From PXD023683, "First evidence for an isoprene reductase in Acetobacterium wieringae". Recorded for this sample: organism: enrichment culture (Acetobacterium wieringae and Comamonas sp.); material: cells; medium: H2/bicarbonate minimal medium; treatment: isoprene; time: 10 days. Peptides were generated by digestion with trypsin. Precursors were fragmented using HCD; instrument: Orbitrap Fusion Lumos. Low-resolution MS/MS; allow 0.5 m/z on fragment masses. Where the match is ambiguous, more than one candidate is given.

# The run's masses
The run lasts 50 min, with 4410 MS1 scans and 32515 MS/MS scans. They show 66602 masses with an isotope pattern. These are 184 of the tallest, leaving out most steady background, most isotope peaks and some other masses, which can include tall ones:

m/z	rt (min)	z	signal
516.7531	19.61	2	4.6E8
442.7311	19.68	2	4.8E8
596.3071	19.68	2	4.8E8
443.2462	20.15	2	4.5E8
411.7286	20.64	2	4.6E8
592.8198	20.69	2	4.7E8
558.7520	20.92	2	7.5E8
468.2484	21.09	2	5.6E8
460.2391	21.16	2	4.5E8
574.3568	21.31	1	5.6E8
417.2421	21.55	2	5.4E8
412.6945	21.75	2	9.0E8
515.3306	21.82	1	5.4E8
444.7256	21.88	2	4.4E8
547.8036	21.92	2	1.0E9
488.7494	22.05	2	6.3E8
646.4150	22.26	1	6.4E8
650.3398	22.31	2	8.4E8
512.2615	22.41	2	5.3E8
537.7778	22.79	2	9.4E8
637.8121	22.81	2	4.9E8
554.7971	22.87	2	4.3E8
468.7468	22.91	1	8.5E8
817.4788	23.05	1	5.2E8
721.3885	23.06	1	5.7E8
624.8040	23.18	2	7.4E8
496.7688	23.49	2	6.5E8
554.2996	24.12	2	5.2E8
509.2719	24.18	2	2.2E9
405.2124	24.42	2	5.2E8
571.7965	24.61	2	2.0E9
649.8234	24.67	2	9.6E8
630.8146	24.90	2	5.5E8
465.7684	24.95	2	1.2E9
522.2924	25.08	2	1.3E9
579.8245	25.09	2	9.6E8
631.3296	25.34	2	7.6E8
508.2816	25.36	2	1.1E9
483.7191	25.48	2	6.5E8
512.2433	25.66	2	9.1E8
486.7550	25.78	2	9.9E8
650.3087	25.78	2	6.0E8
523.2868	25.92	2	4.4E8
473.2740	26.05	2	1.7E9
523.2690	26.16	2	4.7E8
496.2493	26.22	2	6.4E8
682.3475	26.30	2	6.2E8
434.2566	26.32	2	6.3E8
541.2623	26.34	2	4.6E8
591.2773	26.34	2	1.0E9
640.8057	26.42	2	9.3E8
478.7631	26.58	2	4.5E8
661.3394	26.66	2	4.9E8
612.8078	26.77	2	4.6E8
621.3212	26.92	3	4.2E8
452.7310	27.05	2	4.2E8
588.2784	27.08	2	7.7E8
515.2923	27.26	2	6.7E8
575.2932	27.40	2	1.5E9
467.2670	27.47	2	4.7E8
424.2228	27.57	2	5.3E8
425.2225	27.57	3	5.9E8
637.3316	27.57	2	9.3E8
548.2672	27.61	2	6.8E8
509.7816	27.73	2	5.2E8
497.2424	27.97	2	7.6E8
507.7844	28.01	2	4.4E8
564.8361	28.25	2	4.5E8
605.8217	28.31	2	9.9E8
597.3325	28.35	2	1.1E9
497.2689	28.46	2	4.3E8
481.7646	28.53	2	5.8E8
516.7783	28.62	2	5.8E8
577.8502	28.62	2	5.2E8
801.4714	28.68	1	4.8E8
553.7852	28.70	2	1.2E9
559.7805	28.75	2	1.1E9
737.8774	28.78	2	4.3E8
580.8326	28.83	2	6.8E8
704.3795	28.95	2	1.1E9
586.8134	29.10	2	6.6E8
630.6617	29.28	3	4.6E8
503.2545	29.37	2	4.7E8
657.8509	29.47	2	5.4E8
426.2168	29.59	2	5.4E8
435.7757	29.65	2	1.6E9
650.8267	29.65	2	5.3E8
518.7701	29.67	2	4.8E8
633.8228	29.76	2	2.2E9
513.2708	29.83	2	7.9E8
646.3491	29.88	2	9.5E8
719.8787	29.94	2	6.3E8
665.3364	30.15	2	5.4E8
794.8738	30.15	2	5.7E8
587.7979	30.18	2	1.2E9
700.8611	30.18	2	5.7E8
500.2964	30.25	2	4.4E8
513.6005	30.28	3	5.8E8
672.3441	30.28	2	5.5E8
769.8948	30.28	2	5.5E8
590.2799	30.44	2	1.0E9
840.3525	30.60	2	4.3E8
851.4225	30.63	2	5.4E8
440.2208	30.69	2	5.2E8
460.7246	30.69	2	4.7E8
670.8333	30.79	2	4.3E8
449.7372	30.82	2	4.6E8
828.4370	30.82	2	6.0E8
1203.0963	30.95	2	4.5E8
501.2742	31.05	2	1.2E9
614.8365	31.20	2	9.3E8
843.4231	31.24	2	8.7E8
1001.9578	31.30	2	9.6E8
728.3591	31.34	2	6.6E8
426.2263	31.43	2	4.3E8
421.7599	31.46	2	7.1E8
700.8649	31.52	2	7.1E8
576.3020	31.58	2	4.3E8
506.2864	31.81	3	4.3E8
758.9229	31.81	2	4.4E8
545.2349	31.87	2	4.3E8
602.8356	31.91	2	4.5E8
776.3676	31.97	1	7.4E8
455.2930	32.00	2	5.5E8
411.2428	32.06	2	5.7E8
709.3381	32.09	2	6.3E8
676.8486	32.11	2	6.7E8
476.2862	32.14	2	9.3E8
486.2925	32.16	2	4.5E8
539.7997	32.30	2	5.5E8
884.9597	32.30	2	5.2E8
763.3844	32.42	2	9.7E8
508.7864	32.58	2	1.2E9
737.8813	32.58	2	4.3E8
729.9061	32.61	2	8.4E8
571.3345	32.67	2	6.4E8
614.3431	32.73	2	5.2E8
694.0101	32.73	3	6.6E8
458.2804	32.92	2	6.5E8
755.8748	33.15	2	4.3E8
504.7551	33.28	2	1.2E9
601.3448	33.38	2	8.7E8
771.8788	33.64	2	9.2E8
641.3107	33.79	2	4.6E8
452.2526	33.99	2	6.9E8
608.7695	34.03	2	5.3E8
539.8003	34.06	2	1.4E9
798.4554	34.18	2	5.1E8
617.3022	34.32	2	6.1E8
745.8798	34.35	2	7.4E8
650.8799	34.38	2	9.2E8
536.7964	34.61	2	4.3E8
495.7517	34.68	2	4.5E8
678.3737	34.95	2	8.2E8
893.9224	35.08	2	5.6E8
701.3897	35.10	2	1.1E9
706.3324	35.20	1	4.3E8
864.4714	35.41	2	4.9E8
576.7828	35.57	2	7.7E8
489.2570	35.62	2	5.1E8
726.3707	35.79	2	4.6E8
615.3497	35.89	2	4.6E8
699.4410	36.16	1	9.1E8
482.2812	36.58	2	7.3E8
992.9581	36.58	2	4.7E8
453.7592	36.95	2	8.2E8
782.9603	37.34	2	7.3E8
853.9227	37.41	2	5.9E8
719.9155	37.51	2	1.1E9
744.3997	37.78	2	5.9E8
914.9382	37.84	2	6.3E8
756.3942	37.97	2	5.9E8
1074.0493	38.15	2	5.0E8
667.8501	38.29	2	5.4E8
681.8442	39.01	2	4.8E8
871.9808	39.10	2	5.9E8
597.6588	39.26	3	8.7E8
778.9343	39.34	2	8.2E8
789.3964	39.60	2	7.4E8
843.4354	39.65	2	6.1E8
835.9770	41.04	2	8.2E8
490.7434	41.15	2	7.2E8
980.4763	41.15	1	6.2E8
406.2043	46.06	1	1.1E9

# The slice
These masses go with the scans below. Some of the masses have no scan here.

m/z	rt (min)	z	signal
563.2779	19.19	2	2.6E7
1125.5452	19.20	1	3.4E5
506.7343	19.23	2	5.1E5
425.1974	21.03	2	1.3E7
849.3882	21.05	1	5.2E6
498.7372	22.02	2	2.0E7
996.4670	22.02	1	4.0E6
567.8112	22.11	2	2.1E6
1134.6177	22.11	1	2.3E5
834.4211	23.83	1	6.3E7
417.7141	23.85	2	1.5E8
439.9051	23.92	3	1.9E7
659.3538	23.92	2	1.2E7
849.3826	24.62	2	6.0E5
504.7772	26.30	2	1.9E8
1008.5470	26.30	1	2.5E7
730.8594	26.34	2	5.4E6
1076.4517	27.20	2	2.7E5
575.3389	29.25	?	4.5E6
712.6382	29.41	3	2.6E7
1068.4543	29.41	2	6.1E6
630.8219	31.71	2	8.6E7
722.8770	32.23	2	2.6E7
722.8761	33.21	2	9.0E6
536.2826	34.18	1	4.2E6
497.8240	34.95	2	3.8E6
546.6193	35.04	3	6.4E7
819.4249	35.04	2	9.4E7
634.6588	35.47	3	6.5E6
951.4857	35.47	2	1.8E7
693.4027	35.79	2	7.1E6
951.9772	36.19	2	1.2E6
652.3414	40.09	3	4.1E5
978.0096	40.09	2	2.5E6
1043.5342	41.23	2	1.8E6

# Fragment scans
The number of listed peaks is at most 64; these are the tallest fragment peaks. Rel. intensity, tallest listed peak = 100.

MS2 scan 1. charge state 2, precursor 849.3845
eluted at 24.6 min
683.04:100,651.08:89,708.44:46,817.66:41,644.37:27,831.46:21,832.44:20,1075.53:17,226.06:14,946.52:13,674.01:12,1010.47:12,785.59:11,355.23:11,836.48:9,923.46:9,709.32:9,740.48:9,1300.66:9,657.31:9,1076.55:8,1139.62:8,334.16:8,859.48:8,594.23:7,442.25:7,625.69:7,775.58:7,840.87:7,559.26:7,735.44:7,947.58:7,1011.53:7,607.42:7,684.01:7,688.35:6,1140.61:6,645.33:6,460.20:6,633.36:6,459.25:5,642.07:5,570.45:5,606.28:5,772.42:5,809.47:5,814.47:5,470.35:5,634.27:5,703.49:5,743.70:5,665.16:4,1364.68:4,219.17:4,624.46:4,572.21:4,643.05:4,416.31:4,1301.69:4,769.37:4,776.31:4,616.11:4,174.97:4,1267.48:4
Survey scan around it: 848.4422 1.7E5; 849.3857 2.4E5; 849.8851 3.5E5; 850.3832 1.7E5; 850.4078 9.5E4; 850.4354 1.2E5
Labelled peaks:
219.17 → b2
334.16 → b3
559.26 → b5
570.45 → y10^2
594.23 → y5-NH3
644.37 → b12-H2O^2
674.01 → y12-H2O^2
683.04 → y12^2
688.35 → b6
708.44 → y6
709.32 → y6 isotope
740.48 → y13^2
836.48 → y7
923.46 → y8
1010.47 → y9
1011.53 → y9 isotope
1139.62 → y10
1140.61 → y10 isotope
1364.68 → y12
Possible sequences:
- FADPQESSKPMSAM(ox)R (confidence 0.55)
- FADPQESSKPM(ox)SAMR (confidence 0.45)

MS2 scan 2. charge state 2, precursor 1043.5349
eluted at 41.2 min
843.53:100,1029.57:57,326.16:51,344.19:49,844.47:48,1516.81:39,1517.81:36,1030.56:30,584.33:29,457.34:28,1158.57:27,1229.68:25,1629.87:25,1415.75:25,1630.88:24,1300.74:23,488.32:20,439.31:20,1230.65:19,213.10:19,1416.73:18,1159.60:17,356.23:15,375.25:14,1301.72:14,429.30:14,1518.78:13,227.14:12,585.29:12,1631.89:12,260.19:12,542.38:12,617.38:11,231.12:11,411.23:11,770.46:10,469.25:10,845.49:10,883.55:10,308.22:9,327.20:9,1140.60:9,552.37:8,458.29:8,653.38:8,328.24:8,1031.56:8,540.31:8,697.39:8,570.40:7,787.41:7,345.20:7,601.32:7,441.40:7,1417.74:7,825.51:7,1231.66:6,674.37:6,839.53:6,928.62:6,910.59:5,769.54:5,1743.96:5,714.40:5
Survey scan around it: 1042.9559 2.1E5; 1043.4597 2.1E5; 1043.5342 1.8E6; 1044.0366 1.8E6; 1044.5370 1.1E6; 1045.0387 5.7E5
Labelled peaks:
213.10 → b2-H2O
231.12 → b2
260.19 → y2
326.16 → b3-H2O
344.19 → b3
375.25 → y3
429.30 → a4
439.31 → b4-H2O
457.34 → b4
458.29 → b4 isotope
488.32 → y4
542.38 → a5
552.37 → b5-H2O
570.40 → b5
617.38 → y5
653.38 → b6-H2O
769.54 → b7-NH3
825.51 → y7-H2O
839.53 → b8-H2O
843.53 → y7
844.47 → y7 isotope
910.59 → b9-H2O
1029.57 → y8
1030.56 → y8 isotope
1140.60 → y9-H2O
1158.57 → y9
1159.60 → y9 isotope
1229.68 → y10
1230.65 → y10 isotope
1300.74 → y11
1301.72 → y11 isotope
1415.75 → y12
1416.73 → y12 isotope
1516.81 → y13
1517.81 → y13 isotope
1629.87 → y14
1630.88 → y14 isotope
Possible sequences:
- ETIILTDAAEWPEEIDLK (confidence 0.99)

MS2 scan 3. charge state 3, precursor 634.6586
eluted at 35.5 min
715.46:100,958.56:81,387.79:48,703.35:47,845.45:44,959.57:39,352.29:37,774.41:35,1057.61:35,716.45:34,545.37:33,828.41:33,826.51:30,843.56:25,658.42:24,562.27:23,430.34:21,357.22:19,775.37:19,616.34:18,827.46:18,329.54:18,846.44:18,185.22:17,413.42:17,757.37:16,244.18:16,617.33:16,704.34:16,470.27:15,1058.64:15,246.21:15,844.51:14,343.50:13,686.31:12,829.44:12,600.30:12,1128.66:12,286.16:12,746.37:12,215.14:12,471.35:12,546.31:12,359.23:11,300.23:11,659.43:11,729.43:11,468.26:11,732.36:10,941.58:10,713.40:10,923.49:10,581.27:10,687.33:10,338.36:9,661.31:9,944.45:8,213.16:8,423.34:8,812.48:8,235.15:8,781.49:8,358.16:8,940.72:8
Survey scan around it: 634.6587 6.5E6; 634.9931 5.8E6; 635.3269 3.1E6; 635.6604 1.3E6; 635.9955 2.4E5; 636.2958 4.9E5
Labelled peaks:
185.22 → a2
213.16 → b2
246.21 → y2
300.23 → a3
352.29 → b6^2
359.23 → y3
387.79 → b7^2
430.34 → y4
545.37 → y5
546.31 → y5 isotope
600.30 → y12^2
658.42 → y6
659.43 → y6 isotope
686.31 → b6-NH3
703.35 → b6
704.34 → b6 isotope
715.46 → y7
716.45 → y7 isotope
746.37 → a7
757.37 → b7-NH3
774.41 → b7
775.37 → b7 isotope
826.51 → y8-NH3
827.46 → y8-NH3 isotope
828.41 → b8-NH3 or b16^2
843.56 → y8
844.51 → y8 isotope
845.45 → b8 or y16^2
944.45 → b9
958.56 → y9
959.57 → y9 isotope
1057.61 → y10
1058.64 → y10 isotope
1128.66 → y11
Possible sequences:
- IVDM(ox)NNAAVDQGIDALVK (confidence 0.99)

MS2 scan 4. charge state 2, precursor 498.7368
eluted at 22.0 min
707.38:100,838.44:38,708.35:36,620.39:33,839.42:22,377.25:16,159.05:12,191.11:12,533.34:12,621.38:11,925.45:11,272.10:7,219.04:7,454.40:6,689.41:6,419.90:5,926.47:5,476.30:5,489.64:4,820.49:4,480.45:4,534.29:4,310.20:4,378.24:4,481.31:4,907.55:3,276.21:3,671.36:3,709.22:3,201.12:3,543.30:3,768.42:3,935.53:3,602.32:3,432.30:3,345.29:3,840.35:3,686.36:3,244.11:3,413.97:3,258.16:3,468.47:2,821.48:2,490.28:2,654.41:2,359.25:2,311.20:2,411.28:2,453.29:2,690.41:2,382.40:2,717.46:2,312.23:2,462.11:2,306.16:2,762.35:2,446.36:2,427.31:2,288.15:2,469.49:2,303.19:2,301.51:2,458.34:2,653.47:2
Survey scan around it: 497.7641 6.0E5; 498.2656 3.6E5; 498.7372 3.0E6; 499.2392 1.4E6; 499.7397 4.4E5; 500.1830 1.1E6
Labelled peaks:
159.05 → b2
272.10 → b3-H2O
276.21 → y2
377.25 → y3 or b4
476.30 → y4
533.34 → y5
534.29 → y5 isotope
620.39 → y6
621.38 → y6 isotope
689.41 → y7-H2O
707.38 → y7
708.35 → y7 isotope
820.49 → y8-H2O
838.44 → y8
839.42 → y8 isotope
907.55 → y9-H2O
925.45 → y9
926.47 → y9 isotope
Possible sequences:
- ASMSSGVTEK (confidence 0.99)

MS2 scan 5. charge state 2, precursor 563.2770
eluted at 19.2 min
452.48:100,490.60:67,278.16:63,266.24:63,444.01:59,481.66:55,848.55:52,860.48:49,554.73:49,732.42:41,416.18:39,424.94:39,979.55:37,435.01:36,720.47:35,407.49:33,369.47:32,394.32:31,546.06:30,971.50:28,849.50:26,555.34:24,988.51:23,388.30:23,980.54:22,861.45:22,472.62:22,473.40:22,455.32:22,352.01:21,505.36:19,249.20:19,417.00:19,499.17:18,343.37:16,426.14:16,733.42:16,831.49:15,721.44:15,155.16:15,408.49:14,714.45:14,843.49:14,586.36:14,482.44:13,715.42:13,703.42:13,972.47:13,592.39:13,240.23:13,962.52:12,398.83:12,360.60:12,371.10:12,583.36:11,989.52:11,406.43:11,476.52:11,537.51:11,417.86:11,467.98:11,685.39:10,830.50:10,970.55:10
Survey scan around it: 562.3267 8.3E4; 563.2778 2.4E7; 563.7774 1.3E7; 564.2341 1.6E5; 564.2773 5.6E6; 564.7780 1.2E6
Labelled peaks:
249.20 → b2-NH3
266.24 → b2
278.16 → y2
388.30 → y3-H2O
394.32 → b3
424.94 → b7^2
554.73 → precursor-H2O^2
592.39 → b5
703.42 → b6-NH3
714.45 → y6-H2O
720.47 → b6
721.44 → b6 isotope
732.42 → y6
733.42 → y6 isotope
830.50 → b7-H2O
831.49 → b7-NH3
843.49 → y7-NH3
848.55 → b7
849.50 → b7 isotope
860.48 → y7
861.45 → y7 isotope
962.52 → b8-NH3
970.55 → y8-H2O
971.50 → y8-NH3
972.47 → y8-NH3 isotope
979.55 → b8
980.54 → b8 isotope
988.51 → y8
989.52 → y8 isotope
Possible sequences:
- HQKPTQQMQ (confidence 0.99)

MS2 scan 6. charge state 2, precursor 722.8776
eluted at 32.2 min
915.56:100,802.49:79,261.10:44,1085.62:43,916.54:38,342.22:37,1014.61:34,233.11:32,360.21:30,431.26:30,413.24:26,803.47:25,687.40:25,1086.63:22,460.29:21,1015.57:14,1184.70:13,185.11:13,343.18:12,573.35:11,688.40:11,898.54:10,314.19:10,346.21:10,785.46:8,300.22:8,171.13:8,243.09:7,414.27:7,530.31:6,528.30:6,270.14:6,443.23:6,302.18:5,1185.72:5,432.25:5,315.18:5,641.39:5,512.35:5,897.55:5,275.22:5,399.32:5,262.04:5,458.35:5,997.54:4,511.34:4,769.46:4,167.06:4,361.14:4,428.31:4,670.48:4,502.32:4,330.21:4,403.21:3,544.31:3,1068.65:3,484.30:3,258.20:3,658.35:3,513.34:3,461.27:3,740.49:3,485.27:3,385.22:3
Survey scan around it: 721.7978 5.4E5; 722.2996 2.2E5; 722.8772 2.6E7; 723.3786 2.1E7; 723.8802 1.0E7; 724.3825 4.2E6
Labelled peaks:
233.11 → a2
243.09 → b2-H2O
258.20 → y2-NH3
261.10 → b2
275.22 → y2
342.22 → b3-H2O
346.21 → y3
360.21 → b3
361.14 → b3 isotope
403.21 → a4
413.24 → b4-H2O
414.27 → b4-H2O isotope
431.26 → b4
432.25 → b4 isotope
443.23 → y4-NH3
458.35 → y8^2
460.29 → y4
461.27 → y4 isotope
502.32 → a5
512.35 → b5-H2O
530.31 → b5
573.35 → y5
658.35 → y12^2
670.48 → y6-NH3
687.40 → y6
688.40 → y6 isotope
740.49 → b7-H2O
785.46 → y7-NH3
802.49 → y7
803.47 → y7 isotope
897.55 → y8-H2O
898.54 → y8-NH3
915.56 → y8
916.54 → y8 isotope
997.54 → y9-NH3
1014.61 → y9
1015.57 → y9 isotope
1068.65 → y10-NH3
1085.62 → y10
1086.63 → y10 isotope
1184.70 → y11
1185.72 → y11 isotope
Possible sequences:
- EMVAVLN(deam)NINAQK (confidence 0.70)
- EMVAVLNN(deam)INAQK (confidence 0.30)

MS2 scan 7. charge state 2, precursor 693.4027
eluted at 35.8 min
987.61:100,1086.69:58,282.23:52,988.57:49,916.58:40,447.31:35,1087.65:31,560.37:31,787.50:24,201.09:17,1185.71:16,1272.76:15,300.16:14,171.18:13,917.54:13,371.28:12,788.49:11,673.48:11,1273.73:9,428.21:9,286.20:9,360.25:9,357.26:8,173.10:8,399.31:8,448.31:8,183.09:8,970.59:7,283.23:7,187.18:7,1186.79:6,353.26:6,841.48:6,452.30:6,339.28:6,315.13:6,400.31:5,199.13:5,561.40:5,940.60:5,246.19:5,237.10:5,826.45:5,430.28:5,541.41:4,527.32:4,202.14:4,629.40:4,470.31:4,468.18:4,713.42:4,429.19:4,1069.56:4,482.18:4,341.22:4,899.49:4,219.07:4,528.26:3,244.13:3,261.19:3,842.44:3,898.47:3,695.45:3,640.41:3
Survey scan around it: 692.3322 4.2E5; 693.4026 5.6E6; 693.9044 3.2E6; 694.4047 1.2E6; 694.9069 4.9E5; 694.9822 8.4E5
Labelled peaks:
173.10 → a2
183.09 → b2-H2O
201.09 → b2
246.19 → y2
282.23 → b3-H2O
300.16 → b3
360.25 → y3
371.28 → a4
399.31 → b4
430.28 → y4-NH3
447.31 → y4
448.31 → y4 isotope
452.30 → b5-H2O
470.31 → b5
560.37 → y5
561.40 → y5 isotope
673.48 → y6
695.45 → b7-H2O
713.42 → b7
787.50 → y7
788.49 → y7 isotope
826.45 → b8
898.47 → y8-H2O
899.49 → y8-NH3
916.58 → y8
917.54 → y8 isotope
970.59 → y9-NH3
987.61 → y9
988.57 → y9 isotope
1069.56 → y10-NH3
1086.69 → y10
1087.65 → y10 isotope
1185.71 → y11
1186.79 → y11 isotope
1272.76 → y12
1273.73 → y12 isotope
Possible sequences:
- ISVVAENIISNVK (confidence 0.99)

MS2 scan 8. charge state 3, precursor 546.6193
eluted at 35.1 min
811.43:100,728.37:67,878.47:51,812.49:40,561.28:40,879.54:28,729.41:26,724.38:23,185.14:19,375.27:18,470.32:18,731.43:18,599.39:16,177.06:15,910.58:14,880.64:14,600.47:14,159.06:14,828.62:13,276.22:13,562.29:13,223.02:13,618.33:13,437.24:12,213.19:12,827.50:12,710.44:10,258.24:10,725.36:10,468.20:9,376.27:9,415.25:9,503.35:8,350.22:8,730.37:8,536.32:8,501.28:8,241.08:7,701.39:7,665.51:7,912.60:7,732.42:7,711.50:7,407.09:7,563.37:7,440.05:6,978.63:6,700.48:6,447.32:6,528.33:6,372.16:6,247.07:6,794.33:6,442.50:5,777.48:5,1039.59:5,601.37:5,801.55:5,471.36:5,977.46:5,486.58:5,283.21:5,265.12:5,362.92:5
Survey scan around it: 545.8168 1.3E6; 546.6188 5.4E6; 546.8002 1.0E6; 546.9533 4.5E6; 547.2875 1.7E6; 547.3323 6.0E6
Labelled peaks:
159.06 → imm. W
258.24 → y2-H2O
276.22 → y2
375.27 → y3
470.32 → b4
471.36 → b4 isotope
561.28 → y4
562.29 → y4 isotope
599.39 → b5
710.44 → b6-H2O
724.38 → y5
725.36 → y5 isotope
728.37 → b6
729.41 → b6 isotope
811.43 → y6
812.49 → y6 isotope
827.50 → b7
910.58 → y7
1039.59 → y8
Possible sequences:
- KVELEEVSYWVEK (confidence 0.99)

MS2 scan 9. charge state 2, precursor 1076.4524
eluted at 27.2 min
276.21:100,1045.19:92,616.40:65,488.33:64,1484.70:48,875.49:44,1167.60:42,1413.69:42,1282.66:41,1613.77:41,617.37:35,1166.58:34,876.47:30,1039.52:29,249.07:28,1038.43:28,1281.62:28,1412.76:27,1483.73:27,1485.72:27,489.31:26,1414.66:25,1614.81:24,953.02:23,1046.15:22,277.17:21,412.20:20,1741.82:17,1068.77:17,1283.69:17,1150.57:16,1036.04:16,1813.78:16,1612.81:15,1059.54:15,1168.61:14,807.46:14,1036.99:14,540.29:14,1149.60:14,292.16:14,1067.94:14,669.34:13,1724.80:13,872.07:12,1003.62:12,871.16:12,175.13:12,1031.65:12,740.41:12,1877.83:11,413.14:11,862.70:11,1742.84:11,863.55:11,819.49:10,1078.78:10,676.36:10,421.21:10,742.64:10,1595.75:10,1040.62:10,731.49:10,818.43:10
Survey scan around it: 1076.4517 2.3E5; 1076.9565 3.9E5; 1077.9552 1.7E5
Labelled peaks:
175.13 → y1
249.07 → b2
276.21 → y2
412.20 → b3
488.33 → y4
489.31 → y4 isotope
540.29 → b4
616.40 → y5
617.37 → y5 isotope
669.34 → b5
731.49 → y6
740.41 → b6
742.64 → y13^2
818.43 → y7
871.16 → y15^2
875.49 → y8
876.47 → y8 isotope
1038.43 → y9
1149.60 → y10-NH3
1166.58 → y10
1281.62 → y11
1412.76 → y12
1483.73 → y13
1595.75 → y14-NH3
1612.81 → y14
Possible sequences:
- M(ox)TYQEAMDQYGSDKPDTR (confidence 0.99)

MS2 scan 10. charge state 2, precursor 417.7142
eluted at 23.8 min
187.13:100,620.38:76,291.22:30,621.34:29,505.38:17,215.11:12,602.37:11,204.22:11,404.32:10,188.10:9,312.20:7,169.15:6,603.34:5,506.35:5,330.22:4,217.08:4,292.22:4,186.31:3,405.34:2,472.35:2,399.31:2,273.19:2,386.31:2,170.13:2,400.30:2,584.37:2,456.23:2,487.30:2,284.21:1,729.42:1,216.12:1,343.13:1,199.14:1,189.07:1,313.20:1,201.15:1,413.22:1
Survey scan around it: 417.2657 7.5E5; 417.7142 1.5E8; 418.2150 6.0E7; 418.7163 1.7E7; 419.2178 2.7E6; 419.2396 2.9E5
Labelled peaks:
186.31 → y2-H2O
187.13 → a2
204.22 → y2
215.11 → b2
273.19 → y3-H2O
291.22 → y3
312.20 → b3-H2O
330.22 → b3
404.32 → y4
405.34 → y4 isotope
505.38 → y5
506.35 → y5 isotope
602.37 → y6-H2O
620.38 → y6
621.34 → y6 isotope
Possible sequences:
- DVDTLSGK (confidence 0.99)

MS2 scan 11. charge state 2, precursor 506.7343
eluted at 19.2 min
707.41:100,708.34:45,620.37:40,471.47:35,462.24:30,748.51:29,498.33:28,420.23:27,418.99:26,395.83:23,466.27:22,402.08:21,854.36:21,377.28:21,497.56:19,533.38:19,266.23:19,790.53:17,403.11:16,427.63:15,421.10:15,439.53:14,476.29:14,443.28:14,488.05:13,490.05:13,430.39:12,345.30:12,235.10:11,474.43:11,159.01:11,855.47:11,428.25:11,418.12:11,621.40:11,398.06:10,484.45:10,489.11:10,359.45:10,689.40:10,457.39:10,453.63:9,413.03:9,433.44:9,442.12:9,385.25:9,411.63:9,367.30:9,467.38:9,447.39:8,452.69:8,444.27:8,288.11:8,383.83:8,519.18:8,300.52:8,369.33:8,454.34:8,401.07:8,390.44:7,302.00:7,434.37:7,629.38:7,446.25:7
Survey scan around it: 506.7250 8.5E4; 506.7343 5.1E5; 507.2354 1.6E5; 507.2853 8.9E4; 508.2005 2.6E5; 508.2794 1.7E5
Relative to scan 4, the neutral mass is about 16.00 Da heavier. Recurring here: scan 4's b2, y4, y5, y6 and y7. Moved by the same mass: that scan's y8 to 854.36.
Labelled peaks:
159.01 → b2
288.11 → b3-H2O
377.28 → y3
462.24 → b5-H2O
471.47 → y9^2
476.29 → y4
533.38 → y5
620.37 → y6
621.40 → y6 isotope
689.40 → y7-H2O
707.41 → y7
708.34 → y7 isotope
854.36 → y8
855.47 → y8 isotope
Possible sequences:
- ASM(ox)SSGVTEK (confidence 0.99)

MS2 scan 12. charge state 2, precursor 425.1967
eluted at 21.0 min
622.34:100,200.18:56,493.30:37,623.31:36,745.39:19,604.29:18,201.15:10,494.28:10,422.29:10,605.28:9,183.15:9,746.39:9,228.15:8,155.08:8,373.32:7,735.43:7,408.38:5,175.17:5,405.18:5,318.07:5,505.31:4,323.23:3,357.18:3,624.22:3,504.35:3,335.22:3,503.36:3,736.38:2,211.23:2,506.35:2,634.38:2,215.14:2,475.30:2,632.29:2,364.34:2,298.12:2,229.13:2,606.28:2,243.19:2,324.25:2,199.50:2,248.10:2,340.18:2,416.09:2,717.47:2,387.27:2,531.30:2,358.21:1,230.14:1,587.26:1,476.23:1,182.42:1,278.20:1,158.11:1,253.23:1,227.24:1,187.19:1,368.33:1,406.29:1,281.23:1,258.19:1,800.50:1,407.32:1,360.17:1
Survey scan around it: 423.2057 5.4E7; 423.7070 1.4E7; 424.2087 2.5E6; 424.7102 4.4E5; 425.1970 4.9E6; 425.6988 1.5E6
Labelled peaks:
175.17 → y1
200.18 → a2
211.23 → b2-NH3
228.15 → b2
335.22 → y2
357.18 → b3
405.18 → y3-NH3
406.29 → y3-NH3 isotope
422.29 → y3
475.30 → y4-H2O
493.30 → y4
494.28 → y4 isotope
604.29 → y5-H2O
622.34 → y5
623.31 → y5 isotope
735.43 → y6
736.38 → y6 isotope
Possible sequences:
- NIEASC(cam)R (confidence 0.95)

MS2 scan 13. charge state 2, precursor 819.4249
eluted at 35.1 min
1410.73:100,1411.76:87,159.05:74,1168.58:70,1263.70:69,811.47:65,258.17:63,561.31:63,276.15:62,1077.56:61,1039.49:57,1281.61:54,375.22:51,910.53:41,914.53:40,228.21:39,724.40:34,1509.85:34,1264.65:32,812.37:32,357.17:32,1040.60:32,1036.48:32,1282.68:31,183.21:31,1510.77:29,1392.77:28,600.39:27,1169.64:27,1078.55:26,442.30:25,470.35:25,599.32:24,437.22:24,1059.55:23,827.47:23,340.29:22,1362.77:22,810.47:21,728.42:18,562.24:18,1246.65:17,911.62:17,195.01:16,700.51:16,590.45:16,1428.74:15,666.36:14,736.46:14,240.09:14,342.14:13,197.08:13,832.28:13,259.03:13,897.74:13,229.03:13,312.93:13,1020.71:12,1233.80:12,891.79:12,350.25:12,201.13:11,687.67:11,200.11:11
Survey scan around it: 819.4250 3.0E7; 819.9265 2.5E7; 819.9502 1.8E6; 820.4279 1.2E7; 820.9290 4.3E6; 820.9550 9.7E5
Same neutral mass as scan 8, in a different charge state and at about the same time. Recurring here: scan 8's b7, y2, y3, y4, y5, y6, y7 and y8.
Labelled peaks:
159.05 → imm. W
200.11 → a2
228.21 → b2
258.17 → y2-H2O
276.15 → y2
340.29 → b3-NH3
357.17 → b3
375.22 → y3
442.30 → a4
470.35 → b4
561.31 → y4
562.24 → y4 isotope
599.32 → b5
724.40 → y5
728.42 → b6
811.47 → y6
812.37 → y6 isotope
827.47 → b7
910.53 → y7
911.62 → y7 isotope
914.53 → b8
1039.49 → y8
1040.60 → y8 isotope
1059.55 → b9-H2O
1077.56 → b9
1078.55 → b9 isotope
1168.58 → y9
1169.64 → y9 isotope
1246.65 → b10-NH3
1263.70 → b10
1264.65 → b10 isotope
1281.61 → y10
1282.68 → y10 isotope
1362.77 → b11
1392.77 → y11-H2O
1410.73 → y11
1411.76 → y11 isotope
1509.85 → y12
1510.77 → y12 isotope
Possible sequences:
- KVELEEVSYWVEK (confidence 0.99)

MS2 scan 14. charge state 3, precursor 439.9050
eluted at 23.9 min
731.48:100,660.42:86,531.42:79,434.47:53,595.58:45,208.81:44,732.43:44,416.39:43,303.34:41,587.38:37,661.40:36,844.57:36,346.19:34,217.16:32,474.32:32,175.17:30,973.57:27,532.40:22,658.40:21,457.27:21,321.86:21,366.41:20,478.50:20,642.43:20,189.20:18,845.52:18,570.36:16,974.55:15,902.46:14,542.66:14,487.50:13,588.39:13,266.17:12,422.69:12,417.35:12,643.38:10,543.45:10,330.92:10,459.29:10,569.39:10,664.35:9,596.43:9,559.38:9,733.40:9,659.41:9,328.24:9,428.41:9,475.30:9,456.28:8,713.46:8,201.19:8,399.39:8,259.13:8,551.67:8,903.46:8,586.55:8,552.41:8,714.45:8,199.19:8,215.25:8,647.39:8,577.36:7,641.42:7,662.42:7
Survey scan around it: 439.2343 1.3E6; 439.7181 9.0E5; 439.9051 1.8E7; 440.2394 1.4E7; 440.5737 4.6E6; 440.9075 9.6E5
Labelled peaks:
175.17 → y1
199.19 → b2-NH3
208.81 → y3^2
303.34 → y2
328.24 → b3-NH3
330.92 → y5^2
366.41 → y6^2
399.39 → y3-NH3
416.39 → y3
417.35 → y3 isotope
422.69 → y7^2
456.28 → b4-H2O
457.27 → b4-NH3
474.32 → b4
475.30 → b4 isotope
478.50 → y8-H2O^2
487.50 → y8^2
531.42 → y4
532.40 → y4 isotope
551.67 → y9^2
569.39 → b5-H2O
586.55 → y10-H2O^2
587.38 → b5
588.39 → b5 isotope
595.58 → y10^2
641.42 → b6-NH3
642.43 → y5-H2O
643.38 → y5-H2O isotope
658.40 → b6
659.41 → b6 isotope
660.42 → y5
661.40 → y5 isotope
713.46 → y6-H2O
731.48 → y6
732.43 → y6 isotope
844.57 → y7
845.52 → y7 isotope
902.46 → b8
903.46 → b8 isotope
973.57 → y8
974.55 → y8 isotope
Possible sequences:
- KSEELAEDIKR (confidence 0.99)

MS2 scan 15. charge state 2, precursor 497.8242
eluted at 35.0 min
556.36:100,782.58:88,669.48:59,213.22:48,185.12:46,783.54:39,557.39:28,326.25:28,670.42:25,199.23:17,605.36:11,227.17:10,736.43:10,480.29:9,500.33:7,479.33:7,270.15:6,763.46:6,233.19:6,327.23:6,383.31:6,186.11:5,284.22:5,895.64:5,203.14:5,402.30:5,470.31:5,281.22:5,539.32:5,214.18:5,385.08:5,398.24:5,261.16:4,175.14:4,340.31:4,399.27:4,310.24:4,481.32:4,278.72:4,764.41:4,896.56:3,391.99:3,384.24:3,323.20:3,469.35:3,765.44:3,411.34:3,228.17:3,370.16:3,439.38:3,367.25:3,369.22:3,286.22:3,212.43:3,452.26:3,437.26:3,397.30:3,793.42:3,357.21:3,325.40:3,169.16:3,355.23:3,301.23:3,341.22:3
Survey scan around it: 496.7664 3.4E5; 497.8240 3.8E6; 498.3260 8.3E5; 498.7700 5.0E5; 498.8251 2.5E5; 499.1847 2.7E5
Labelled peaks:
175.14 → y1
185.12 → a2
213.22 → b2
326.25 → b3
402.30 → y4
411.34 → a4
439.38 → b4
539.32 → y6-NH3
556.36 → y6
557.39 → y6 isotope
669.48 → y7
670.42 → y7 isotope
782.58 → y8
783.54 → y8 isotope
895.64 → y9
896.56 → y9 isotope
Possible sequences:
- VILIGPGIGR (confidence 0.99)

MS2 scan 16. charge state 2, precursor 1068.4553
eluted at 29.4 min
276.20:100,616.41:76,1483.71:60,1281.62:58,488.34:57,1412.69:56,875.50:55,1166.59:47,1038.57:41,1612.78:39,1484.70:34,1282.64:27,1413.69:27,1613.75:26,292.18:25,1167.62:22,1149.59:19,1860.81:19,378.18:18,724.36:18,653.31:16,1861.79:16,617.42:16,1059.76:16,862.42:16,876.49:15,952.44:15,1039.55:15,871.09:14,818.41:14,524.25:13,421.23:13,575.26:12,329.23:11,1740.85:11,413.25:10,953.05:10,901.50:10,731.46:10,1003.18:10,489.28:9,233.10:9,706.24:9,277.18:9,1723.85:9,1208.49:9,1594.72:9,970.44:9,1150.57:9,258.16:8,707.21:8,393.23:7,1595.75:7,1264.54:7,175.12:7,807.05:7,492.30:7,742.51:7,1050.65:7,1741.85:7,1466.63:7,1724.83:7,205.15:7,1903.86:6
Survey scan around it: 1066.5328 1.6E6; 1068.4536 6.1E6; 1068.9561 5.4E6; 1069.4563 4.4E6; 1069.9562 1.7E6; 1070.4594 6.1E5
Compared with scan 9, the neutral mass is about 15.99 Da lighter. Shared peaks include that scan's y9, y10, y11, y12, y13, y13^2, y14 and y15^2. Moved by the same mass: that scan's b2 to 233.10, b4 to 524.25, b5 to 653.31, b6 to 724.36.
Labelled peaks:
175.12 → y1
205.15 → a2
233.10 → b2
258.16 → y2-H2O
276.20 → y2
378.18 → b3-H2O
488.34 → y4
489.28 → y4 isotope
524.25 → b4
616.41 → y5
617.42 → y5 isotope
653.31 → b5
724.36 → b6
731.46 → y6
742.51 → y13^2
807.05 → y14^2
818.41 → y7
871.09 → y15^2
875.50 → y8
876.49 → y8 isotope
952.44 → b8-H2O
970.44 → b8
1003.18 → y17^2
1038.57 → y9
1039.55 → y9 isotope
1059.76 → precursor-H2O^2
1149.59 → y10-NH3
1150.57 → y10-NH3 isotope
1166.59 → y10
1167.62 → y10 isotope
1264.54 → y11-NH3
1281.62 → y11
1282.64 → y11 isotope
1412.69 → y12
1413.69 → y12 isotope
1466.63 → y13-NH3
1483.71 → y13
1484.70 → y13 isotope
1594.72 → y14-H2O
1612.78 → y14
1613.75 → y14 isotope
1723.85 → y15-NH3
1724.83 → y15-NH3 isotope
1740.85 → y15
1741.85 → y15 isotope
1860.81 → b16
1861.79 → b16 isotope
1903.86 → y16
Possible sequences:
- MTYQEAMDQYGSDKPDTR (confidence 0.99)

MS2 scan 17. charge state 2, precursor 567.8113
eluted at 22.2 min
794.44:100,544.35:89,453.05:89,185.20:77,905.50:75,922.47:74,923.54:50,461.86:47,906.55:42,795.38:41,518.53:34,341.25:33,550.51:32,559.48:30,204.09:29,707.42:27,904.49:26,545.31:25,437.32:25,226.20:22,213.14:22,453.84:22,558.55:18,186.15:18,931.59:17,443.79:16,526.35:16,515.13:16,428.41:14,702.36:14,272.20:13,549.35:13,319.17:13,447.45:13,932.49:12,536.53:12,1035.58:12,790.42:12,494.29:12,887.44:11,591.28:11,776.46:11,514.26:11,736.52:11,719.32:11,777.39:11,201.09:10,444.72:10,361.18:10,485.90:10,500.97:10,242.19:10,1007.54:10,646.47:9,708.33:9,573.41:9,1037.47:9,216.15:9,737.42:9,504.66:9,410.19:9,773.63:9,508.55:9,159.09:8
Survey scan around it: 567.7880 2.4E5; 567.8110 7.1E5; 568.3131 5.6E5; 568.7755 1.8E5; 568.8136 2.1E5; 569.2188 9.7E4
Labelled peaks:
185.20 → a2
204.09 → y2
213.14 → b2
319.17 → y3
341.25 → b3
410.19 → b4-H2O
428.41 → b4
461.86 → y8^2
518.53 → y9^2
526.35 → y5-H2O
544.35 → y5
545.31 → y5 isotope
573.41 → b5-H2O
591.28 → b5
707.42 → y6
708.33 → y6 isotope
776.46 → y7-H2O
794.44 → y7
795.38 → y7 isotope
904.49 → y8-H2O
905.50 → y8-NH3
906.55 → y8-NH3 isotope
922.47 → y8
923.54 → y8 isotope
931.59 → b8
932.49 → b8 isotope
1035.58 → y9
Possible sequences:
- VIQSYPKDGK (confidence 0.99)

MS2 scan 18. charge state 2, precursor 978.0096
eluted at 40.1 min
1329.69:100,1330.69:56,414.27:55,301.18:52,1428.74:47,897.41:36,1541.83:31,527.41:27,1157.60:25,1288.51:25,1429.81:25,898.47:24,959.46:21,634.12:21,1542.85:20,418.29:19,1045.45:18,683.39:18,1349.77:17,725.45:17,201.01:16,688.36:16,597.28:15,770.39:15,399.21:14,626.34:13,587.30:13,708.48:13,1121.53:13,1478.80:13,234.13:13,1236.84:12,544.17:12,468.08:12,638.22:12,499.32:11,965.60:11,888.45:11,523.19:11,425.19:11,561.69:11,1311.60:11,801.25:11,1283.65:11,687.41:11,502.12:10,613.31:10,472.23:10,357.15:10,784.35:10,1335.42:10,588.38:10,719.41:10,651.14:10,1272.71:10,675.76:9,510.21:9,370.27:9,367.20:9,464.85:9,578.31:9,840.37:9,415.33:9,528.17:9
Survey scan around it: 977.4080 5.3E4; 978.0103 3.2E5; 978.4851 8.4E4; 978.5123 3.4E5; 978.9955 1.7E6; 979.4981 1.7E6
Labelled peaks:
234.13 → y2
301.18 → b3
414.27 → b4
415.33 → b4 isotope
499.32 → a5
527.41 → b5
597.28 → y5
626.34 → b6
683.39 → b7
708.48 → y6-NH3
725.45 → y6
770.39 → a8
840.37 → y7
897.41 → y8
898.47 → y8 isotope
1157.60 → y10
1272.71 → y11
1329.69 → y12
1330.69 → y12 isotope
1428.74 → y13
1429.81 → y13 isotope
1541.83 → y14
1542.85 → y14 isotope
Possible sequences:
- TAQILVGDFLGDQYSLSK (confidence 0.99)

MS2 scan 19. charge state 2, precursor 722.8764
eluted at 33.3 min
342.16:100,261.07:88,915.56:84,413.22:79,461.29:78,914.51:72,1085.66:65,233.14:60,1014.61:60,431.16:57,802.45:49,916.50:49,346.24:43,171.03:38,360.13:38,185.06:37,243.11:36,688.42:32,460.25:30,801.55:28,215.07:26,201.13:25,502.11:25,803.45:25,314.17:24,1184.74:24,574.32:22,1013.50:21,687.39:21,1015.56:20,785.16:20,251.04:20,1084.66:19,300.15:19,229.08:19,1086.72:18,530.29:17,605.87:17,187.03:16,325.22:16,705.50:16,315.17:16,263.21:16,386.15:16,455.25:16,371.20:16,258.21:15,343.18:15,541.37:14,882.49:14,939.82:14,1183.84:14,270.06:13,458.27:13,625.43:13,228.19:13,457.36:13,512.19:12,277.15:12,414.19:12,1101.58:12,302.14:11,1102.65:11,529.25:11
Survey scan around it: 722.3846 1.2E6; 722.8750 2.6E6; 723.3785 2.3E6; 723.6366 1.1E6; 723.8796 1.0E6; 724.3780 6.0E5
Labelled peaks:
233.14 → a2
243.11 → b2-H2O
258.21 → y2-NH3
261.07 → b2
342.16 → b3-H2O
346.24 → y3
360.13 → b3
413.22 → b4-H2O
414.19 → b4-H2O isotope
431.16 → b4
458.27 → y8^2
461.29 → y4
530.29 → b5
574.32 → y5
625.43 → b6-H2O
688.42 → y6
802.45 → y7
803.45 → y7 isotope
915.56 → y8
916.50 → y8 isotope
1014.61 → y9
1015.56 → y9 isotope
1085.66 → y10
1086.72 → y10 isotope
1184.74 → y11
Possible sequences:
- EMVAVLNNIN(deam)AQK (confidence 0.95)

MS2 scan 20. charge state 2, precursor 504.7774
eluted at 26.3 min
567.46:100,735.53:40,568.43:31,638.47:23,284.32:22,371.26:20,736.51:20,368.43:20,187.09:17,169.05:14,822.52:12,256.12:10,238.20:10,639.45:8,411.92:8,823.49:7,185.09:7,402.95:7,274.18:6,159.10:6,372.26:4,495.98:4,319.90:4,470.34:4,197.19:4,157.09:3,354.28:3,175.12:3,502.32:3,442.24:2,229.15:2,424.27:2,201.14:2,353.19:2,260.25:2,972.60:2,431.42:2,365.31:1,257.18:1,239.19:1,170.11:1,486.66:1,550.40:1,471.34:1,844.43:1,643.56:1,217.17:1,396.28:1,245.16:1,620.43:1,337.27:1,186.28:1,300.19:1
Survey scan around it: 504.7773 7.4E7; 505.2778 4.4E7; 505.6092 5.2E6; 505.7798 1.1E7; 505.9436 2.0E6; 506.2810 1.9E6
Labelled peaks:
157.09 → y1-H2O
159.10 → a2
169.05 → b2-H2O
175.12 → y1
187.09 → b2
256.12 → b3-H2O
284.32 → y5^2
319.90 → y6^2
354.28 → y3-NH3
368.43 → y7^2
371.26 → b4 or y3
402.95 → y8-H2O^2
411.92 → y8^2
424.27 → b5-H2O
442.24 → b5
470.34 → y4
471.34 → y4 isotope
495.98 → precursor-H2O^2
567.46 → y5
568.43 → y5 isotope
638.47 → y6
639.45 → y6 isotope
735.53 → y7
736.51 → y7 isotope
822.52 → y8
823.49 → y8 isotope
Possible sequences:
- GESPAPVPVR (confidence 0.99)

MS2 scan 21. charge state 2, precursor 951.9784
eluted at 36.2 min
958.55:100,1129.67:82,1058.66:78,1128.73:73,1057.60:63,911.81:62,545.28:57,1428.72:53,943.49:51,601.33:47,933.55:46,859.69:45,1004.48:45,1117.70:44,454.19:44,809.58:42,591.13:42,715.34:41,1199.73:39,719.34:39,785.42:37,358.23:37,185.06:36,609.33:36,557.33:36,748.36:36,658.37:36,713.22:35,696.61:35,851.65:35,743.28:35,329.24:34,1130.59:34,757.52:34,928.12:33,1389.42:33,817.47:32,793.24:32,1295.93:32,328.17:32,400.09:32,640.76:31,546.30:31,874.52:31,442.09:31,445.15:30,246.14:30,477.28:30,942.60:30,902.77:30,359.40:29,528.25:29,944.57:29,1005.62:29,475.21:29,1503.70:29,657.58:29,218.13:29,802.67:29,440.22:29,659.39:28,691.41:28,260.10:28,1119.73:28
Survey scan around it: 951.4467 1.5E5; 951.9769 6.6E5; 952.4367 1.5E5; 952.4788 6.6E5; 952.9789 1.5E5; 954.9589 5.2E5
Compared with scan 3, the neutral mass is about 0.99 Da heavier. Shared peaks include that scan's y2, y5, y6, y7, y9, y10 and y11.
Labelled peaks:
185.06 → a2
246.14 → y2
328.17 → b3
475.21 → b4
528.25 → y5-NH3
545.28 → y5
658.37 → y6
715.34 → y7
958.55 → y9
1057.60 → y10
1128.73 → y11
1199.73 → y12
1428.72 → y14
Possible sequences:
- IVDM(ox)NN(deam)AAVDQGIDALVK (confidence 0.60)
- IVDM(ox)N(deam)NAAVDQGIDALVK (confidence 0.40)

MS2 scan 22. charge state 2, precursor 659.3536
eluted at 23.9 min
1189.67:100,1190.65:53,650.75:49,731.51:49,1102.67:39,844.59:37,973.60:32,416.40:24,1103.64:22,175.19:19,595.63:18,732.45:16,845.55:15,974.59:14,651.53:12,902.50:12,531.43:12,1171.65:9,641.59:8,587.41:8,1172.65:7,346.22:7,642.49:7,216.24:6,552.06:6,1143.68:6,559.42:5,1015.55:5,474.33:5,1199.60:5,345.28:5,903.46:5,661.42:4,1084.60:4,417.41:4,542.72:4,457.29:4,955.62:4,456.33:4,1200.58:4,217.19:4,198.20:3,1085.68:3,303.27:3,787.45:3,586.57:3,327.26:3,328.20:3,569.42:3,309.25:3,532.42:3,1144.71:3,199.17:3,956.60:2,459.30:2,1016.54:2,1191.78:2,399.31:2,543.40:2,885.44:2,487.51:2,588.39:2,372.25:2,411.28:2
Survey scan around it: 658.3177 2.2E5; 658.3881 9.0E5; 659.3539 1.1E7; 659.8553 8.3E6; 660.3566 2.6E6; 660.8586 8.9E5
The same neutral mass as scan 14, in a different charge state and at about the same time. The peaks in common include scan 14's y2, y3, y4, y6, y7, y8, y9^2 and y10^2.
Labelled peaks:
175.19 → y1
198.20 → b2-H2O
216.24 → b2
303.27 → y2
327.26 → b3-H2O
345.28 → b3
399.31 → y3-NH3
416.40 → y3
417.41 → y3 isotope
456.33 → b4-H2O
457.29 → b4-NH3
474.33 → b4
531.43 → y4
532.42 → y4 isotope
552.06 → y9^2
559.42 → a5
569.42 → b5-H2O
587.41 → b5
588.39 → b5 isotope
595.63 → y10^2
650.75 → precursor-H2O^2
731.51 → y6
732.45 → y6 isotope
787.45 → b7
844.59 → y7
845.55 → y7 isotope
885.44 → b8-NH3
902.50 → b8
903.46 → b8 isotope
955.62 → y8-H2O
973.60 → y8
974.59 → y8 isotope
1015.55 → b9
1016.54 → b9 isotope
1084.60 → y9-H2O
1102.67 → y9
1103.64 → y9 isotope
1143.68 → b10
1144.71 → b10 isotope
1171.65 → y10-H2O
1189.67 → y10
1190.65 → y10 isotope
Possible sequences:
- KSEELAEDIKR (confidence 0.99)

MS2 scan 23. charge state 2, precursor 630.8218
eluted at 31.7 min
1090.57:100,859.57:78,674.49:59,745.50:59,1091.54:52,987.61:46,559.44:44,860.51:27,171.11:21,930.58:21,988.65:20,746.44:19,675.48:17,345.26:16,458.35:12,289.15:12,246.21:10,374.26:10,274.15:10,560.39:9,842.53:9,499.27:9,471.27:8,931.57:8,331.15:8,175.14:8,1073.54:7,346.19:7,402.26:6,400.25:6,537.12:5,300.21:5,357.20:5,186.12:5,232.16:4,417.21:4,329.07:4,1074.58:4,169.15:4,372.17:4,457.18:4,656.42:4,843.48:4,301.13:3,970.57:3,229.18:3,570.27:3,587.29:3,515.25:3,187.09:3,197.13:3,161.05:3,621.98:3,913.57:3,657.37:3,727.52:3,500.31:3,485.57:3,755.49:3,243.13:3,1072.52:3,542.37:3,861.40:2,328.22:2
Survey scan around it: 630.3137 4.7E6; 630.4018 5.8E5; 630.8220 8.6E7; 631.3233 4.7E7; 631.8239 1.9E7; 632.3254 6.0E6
Labelled peaks:
171.11 → b2
175.14 → y1
229.18 → y2-NH3
246.21 → y2 or a3
274.15 → b3
328.22 → y3-NH3
331.15 → b4
345.26 → y3
374.26 → a5
402.26 → b5
458.35 → y4
499.27 → b6-NH3
500.31 → b6-NH3 isotope
542.37 → y5-NH3
559.44 → y5
560.39 → y5 isotope
570.27 → b7-NH3
587.29 → b7
621.98 → precursor-H2O^2
656.42 → y6-H2O
674.49 → y6
675.48 → y6 isotope
727.52 → y7-H2O
745.50 → y7
746.44 → y7 isotope
842.53 → y8-NH3
843.48 → y8-NH3 isotope
859.57 → y8
860.51 → y8 isotope
913.57 → y9-NH3
930.58 → y9
931.57 → y9 isotope
970.57 → y10-NH3
987.61 → y10
988.65 → y10 isotope
1072.52 → y11-H2O
1073.54 → y11-NH3
1074.58 → y11-NH3 isotope
1090.57 → y11
1091.54 → y11 isotope
Possible sequences:
- GICGANADTIVAR (confidence 0.99)

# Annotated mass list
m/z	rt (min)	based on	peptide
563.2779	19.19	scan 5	HQKPTQQMQ
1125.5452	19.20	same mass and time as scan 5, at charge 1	HQKPTQQMQ
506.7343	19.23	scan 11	ASM(ox)SSGVTEK
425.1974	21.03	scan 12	NIEASC(cam)R
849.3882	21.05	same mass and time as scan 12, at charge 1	NIEASC(cam)R
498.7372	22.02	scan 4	ASMSSGVTEK
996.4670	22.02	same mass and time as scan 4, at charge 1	ASMSSGVTEK
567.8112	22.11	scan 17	VIQSYPKDGK
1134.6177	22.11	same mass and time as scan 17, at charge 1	VIQSYPKDGK
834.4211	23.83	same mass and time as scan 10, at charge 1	DVDTLSGK
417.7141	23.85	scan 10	DVDTLSGK
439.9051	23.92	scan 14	KSEELAEDIKR
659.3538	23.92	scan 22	KSEELAEDIKR
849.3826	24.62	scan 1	FADPQESSKPMSAM(ox)R (site uncertain)
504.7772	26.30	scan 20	GESPAPVPVR
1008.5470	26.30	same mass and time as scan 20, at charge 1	GESPAPVPVR
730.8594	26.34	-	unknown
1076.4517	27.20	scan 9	M(ox)TYQEAMDQYGSDKPDTR
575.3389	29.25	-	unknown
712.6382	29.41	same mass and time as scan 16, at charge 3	MTYQEAMDQYGSDKPDTR
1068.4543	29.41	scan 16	MTYQEAMDQYGSDKPDTR
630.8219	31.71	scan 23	GICGANADTIVAR
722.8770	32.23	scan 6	EMVAVLN(deam)NINAQK (site uncertain)
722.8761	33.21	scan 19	EMVAVLNNIN(deam)AQK
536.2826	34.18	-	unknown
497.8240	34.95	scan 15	VILIGPGIGR
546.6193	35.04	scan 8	KVELEEVSYWVEK
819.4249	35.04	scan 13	KVELEEVSYWVEK
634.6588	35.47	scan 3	IVDM(ox)NNAAVDQGIDALVK
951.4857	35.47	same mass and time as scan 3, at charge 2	IVDM(ox)NNAAVDQGIDALVK
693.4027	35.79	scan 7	ISVVAENIISNVK
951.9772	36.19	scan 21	IVDM(ox)NN(deam)AAVDQGIDALVK (site uncertain)
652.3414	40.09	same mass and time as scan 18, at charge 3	TAQILVGDFLGDQYSLSK
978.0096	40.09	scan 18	TAQILVGDFLGDQYSLSK
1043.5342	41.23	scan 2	ETIILTDAAEWPEEIDLK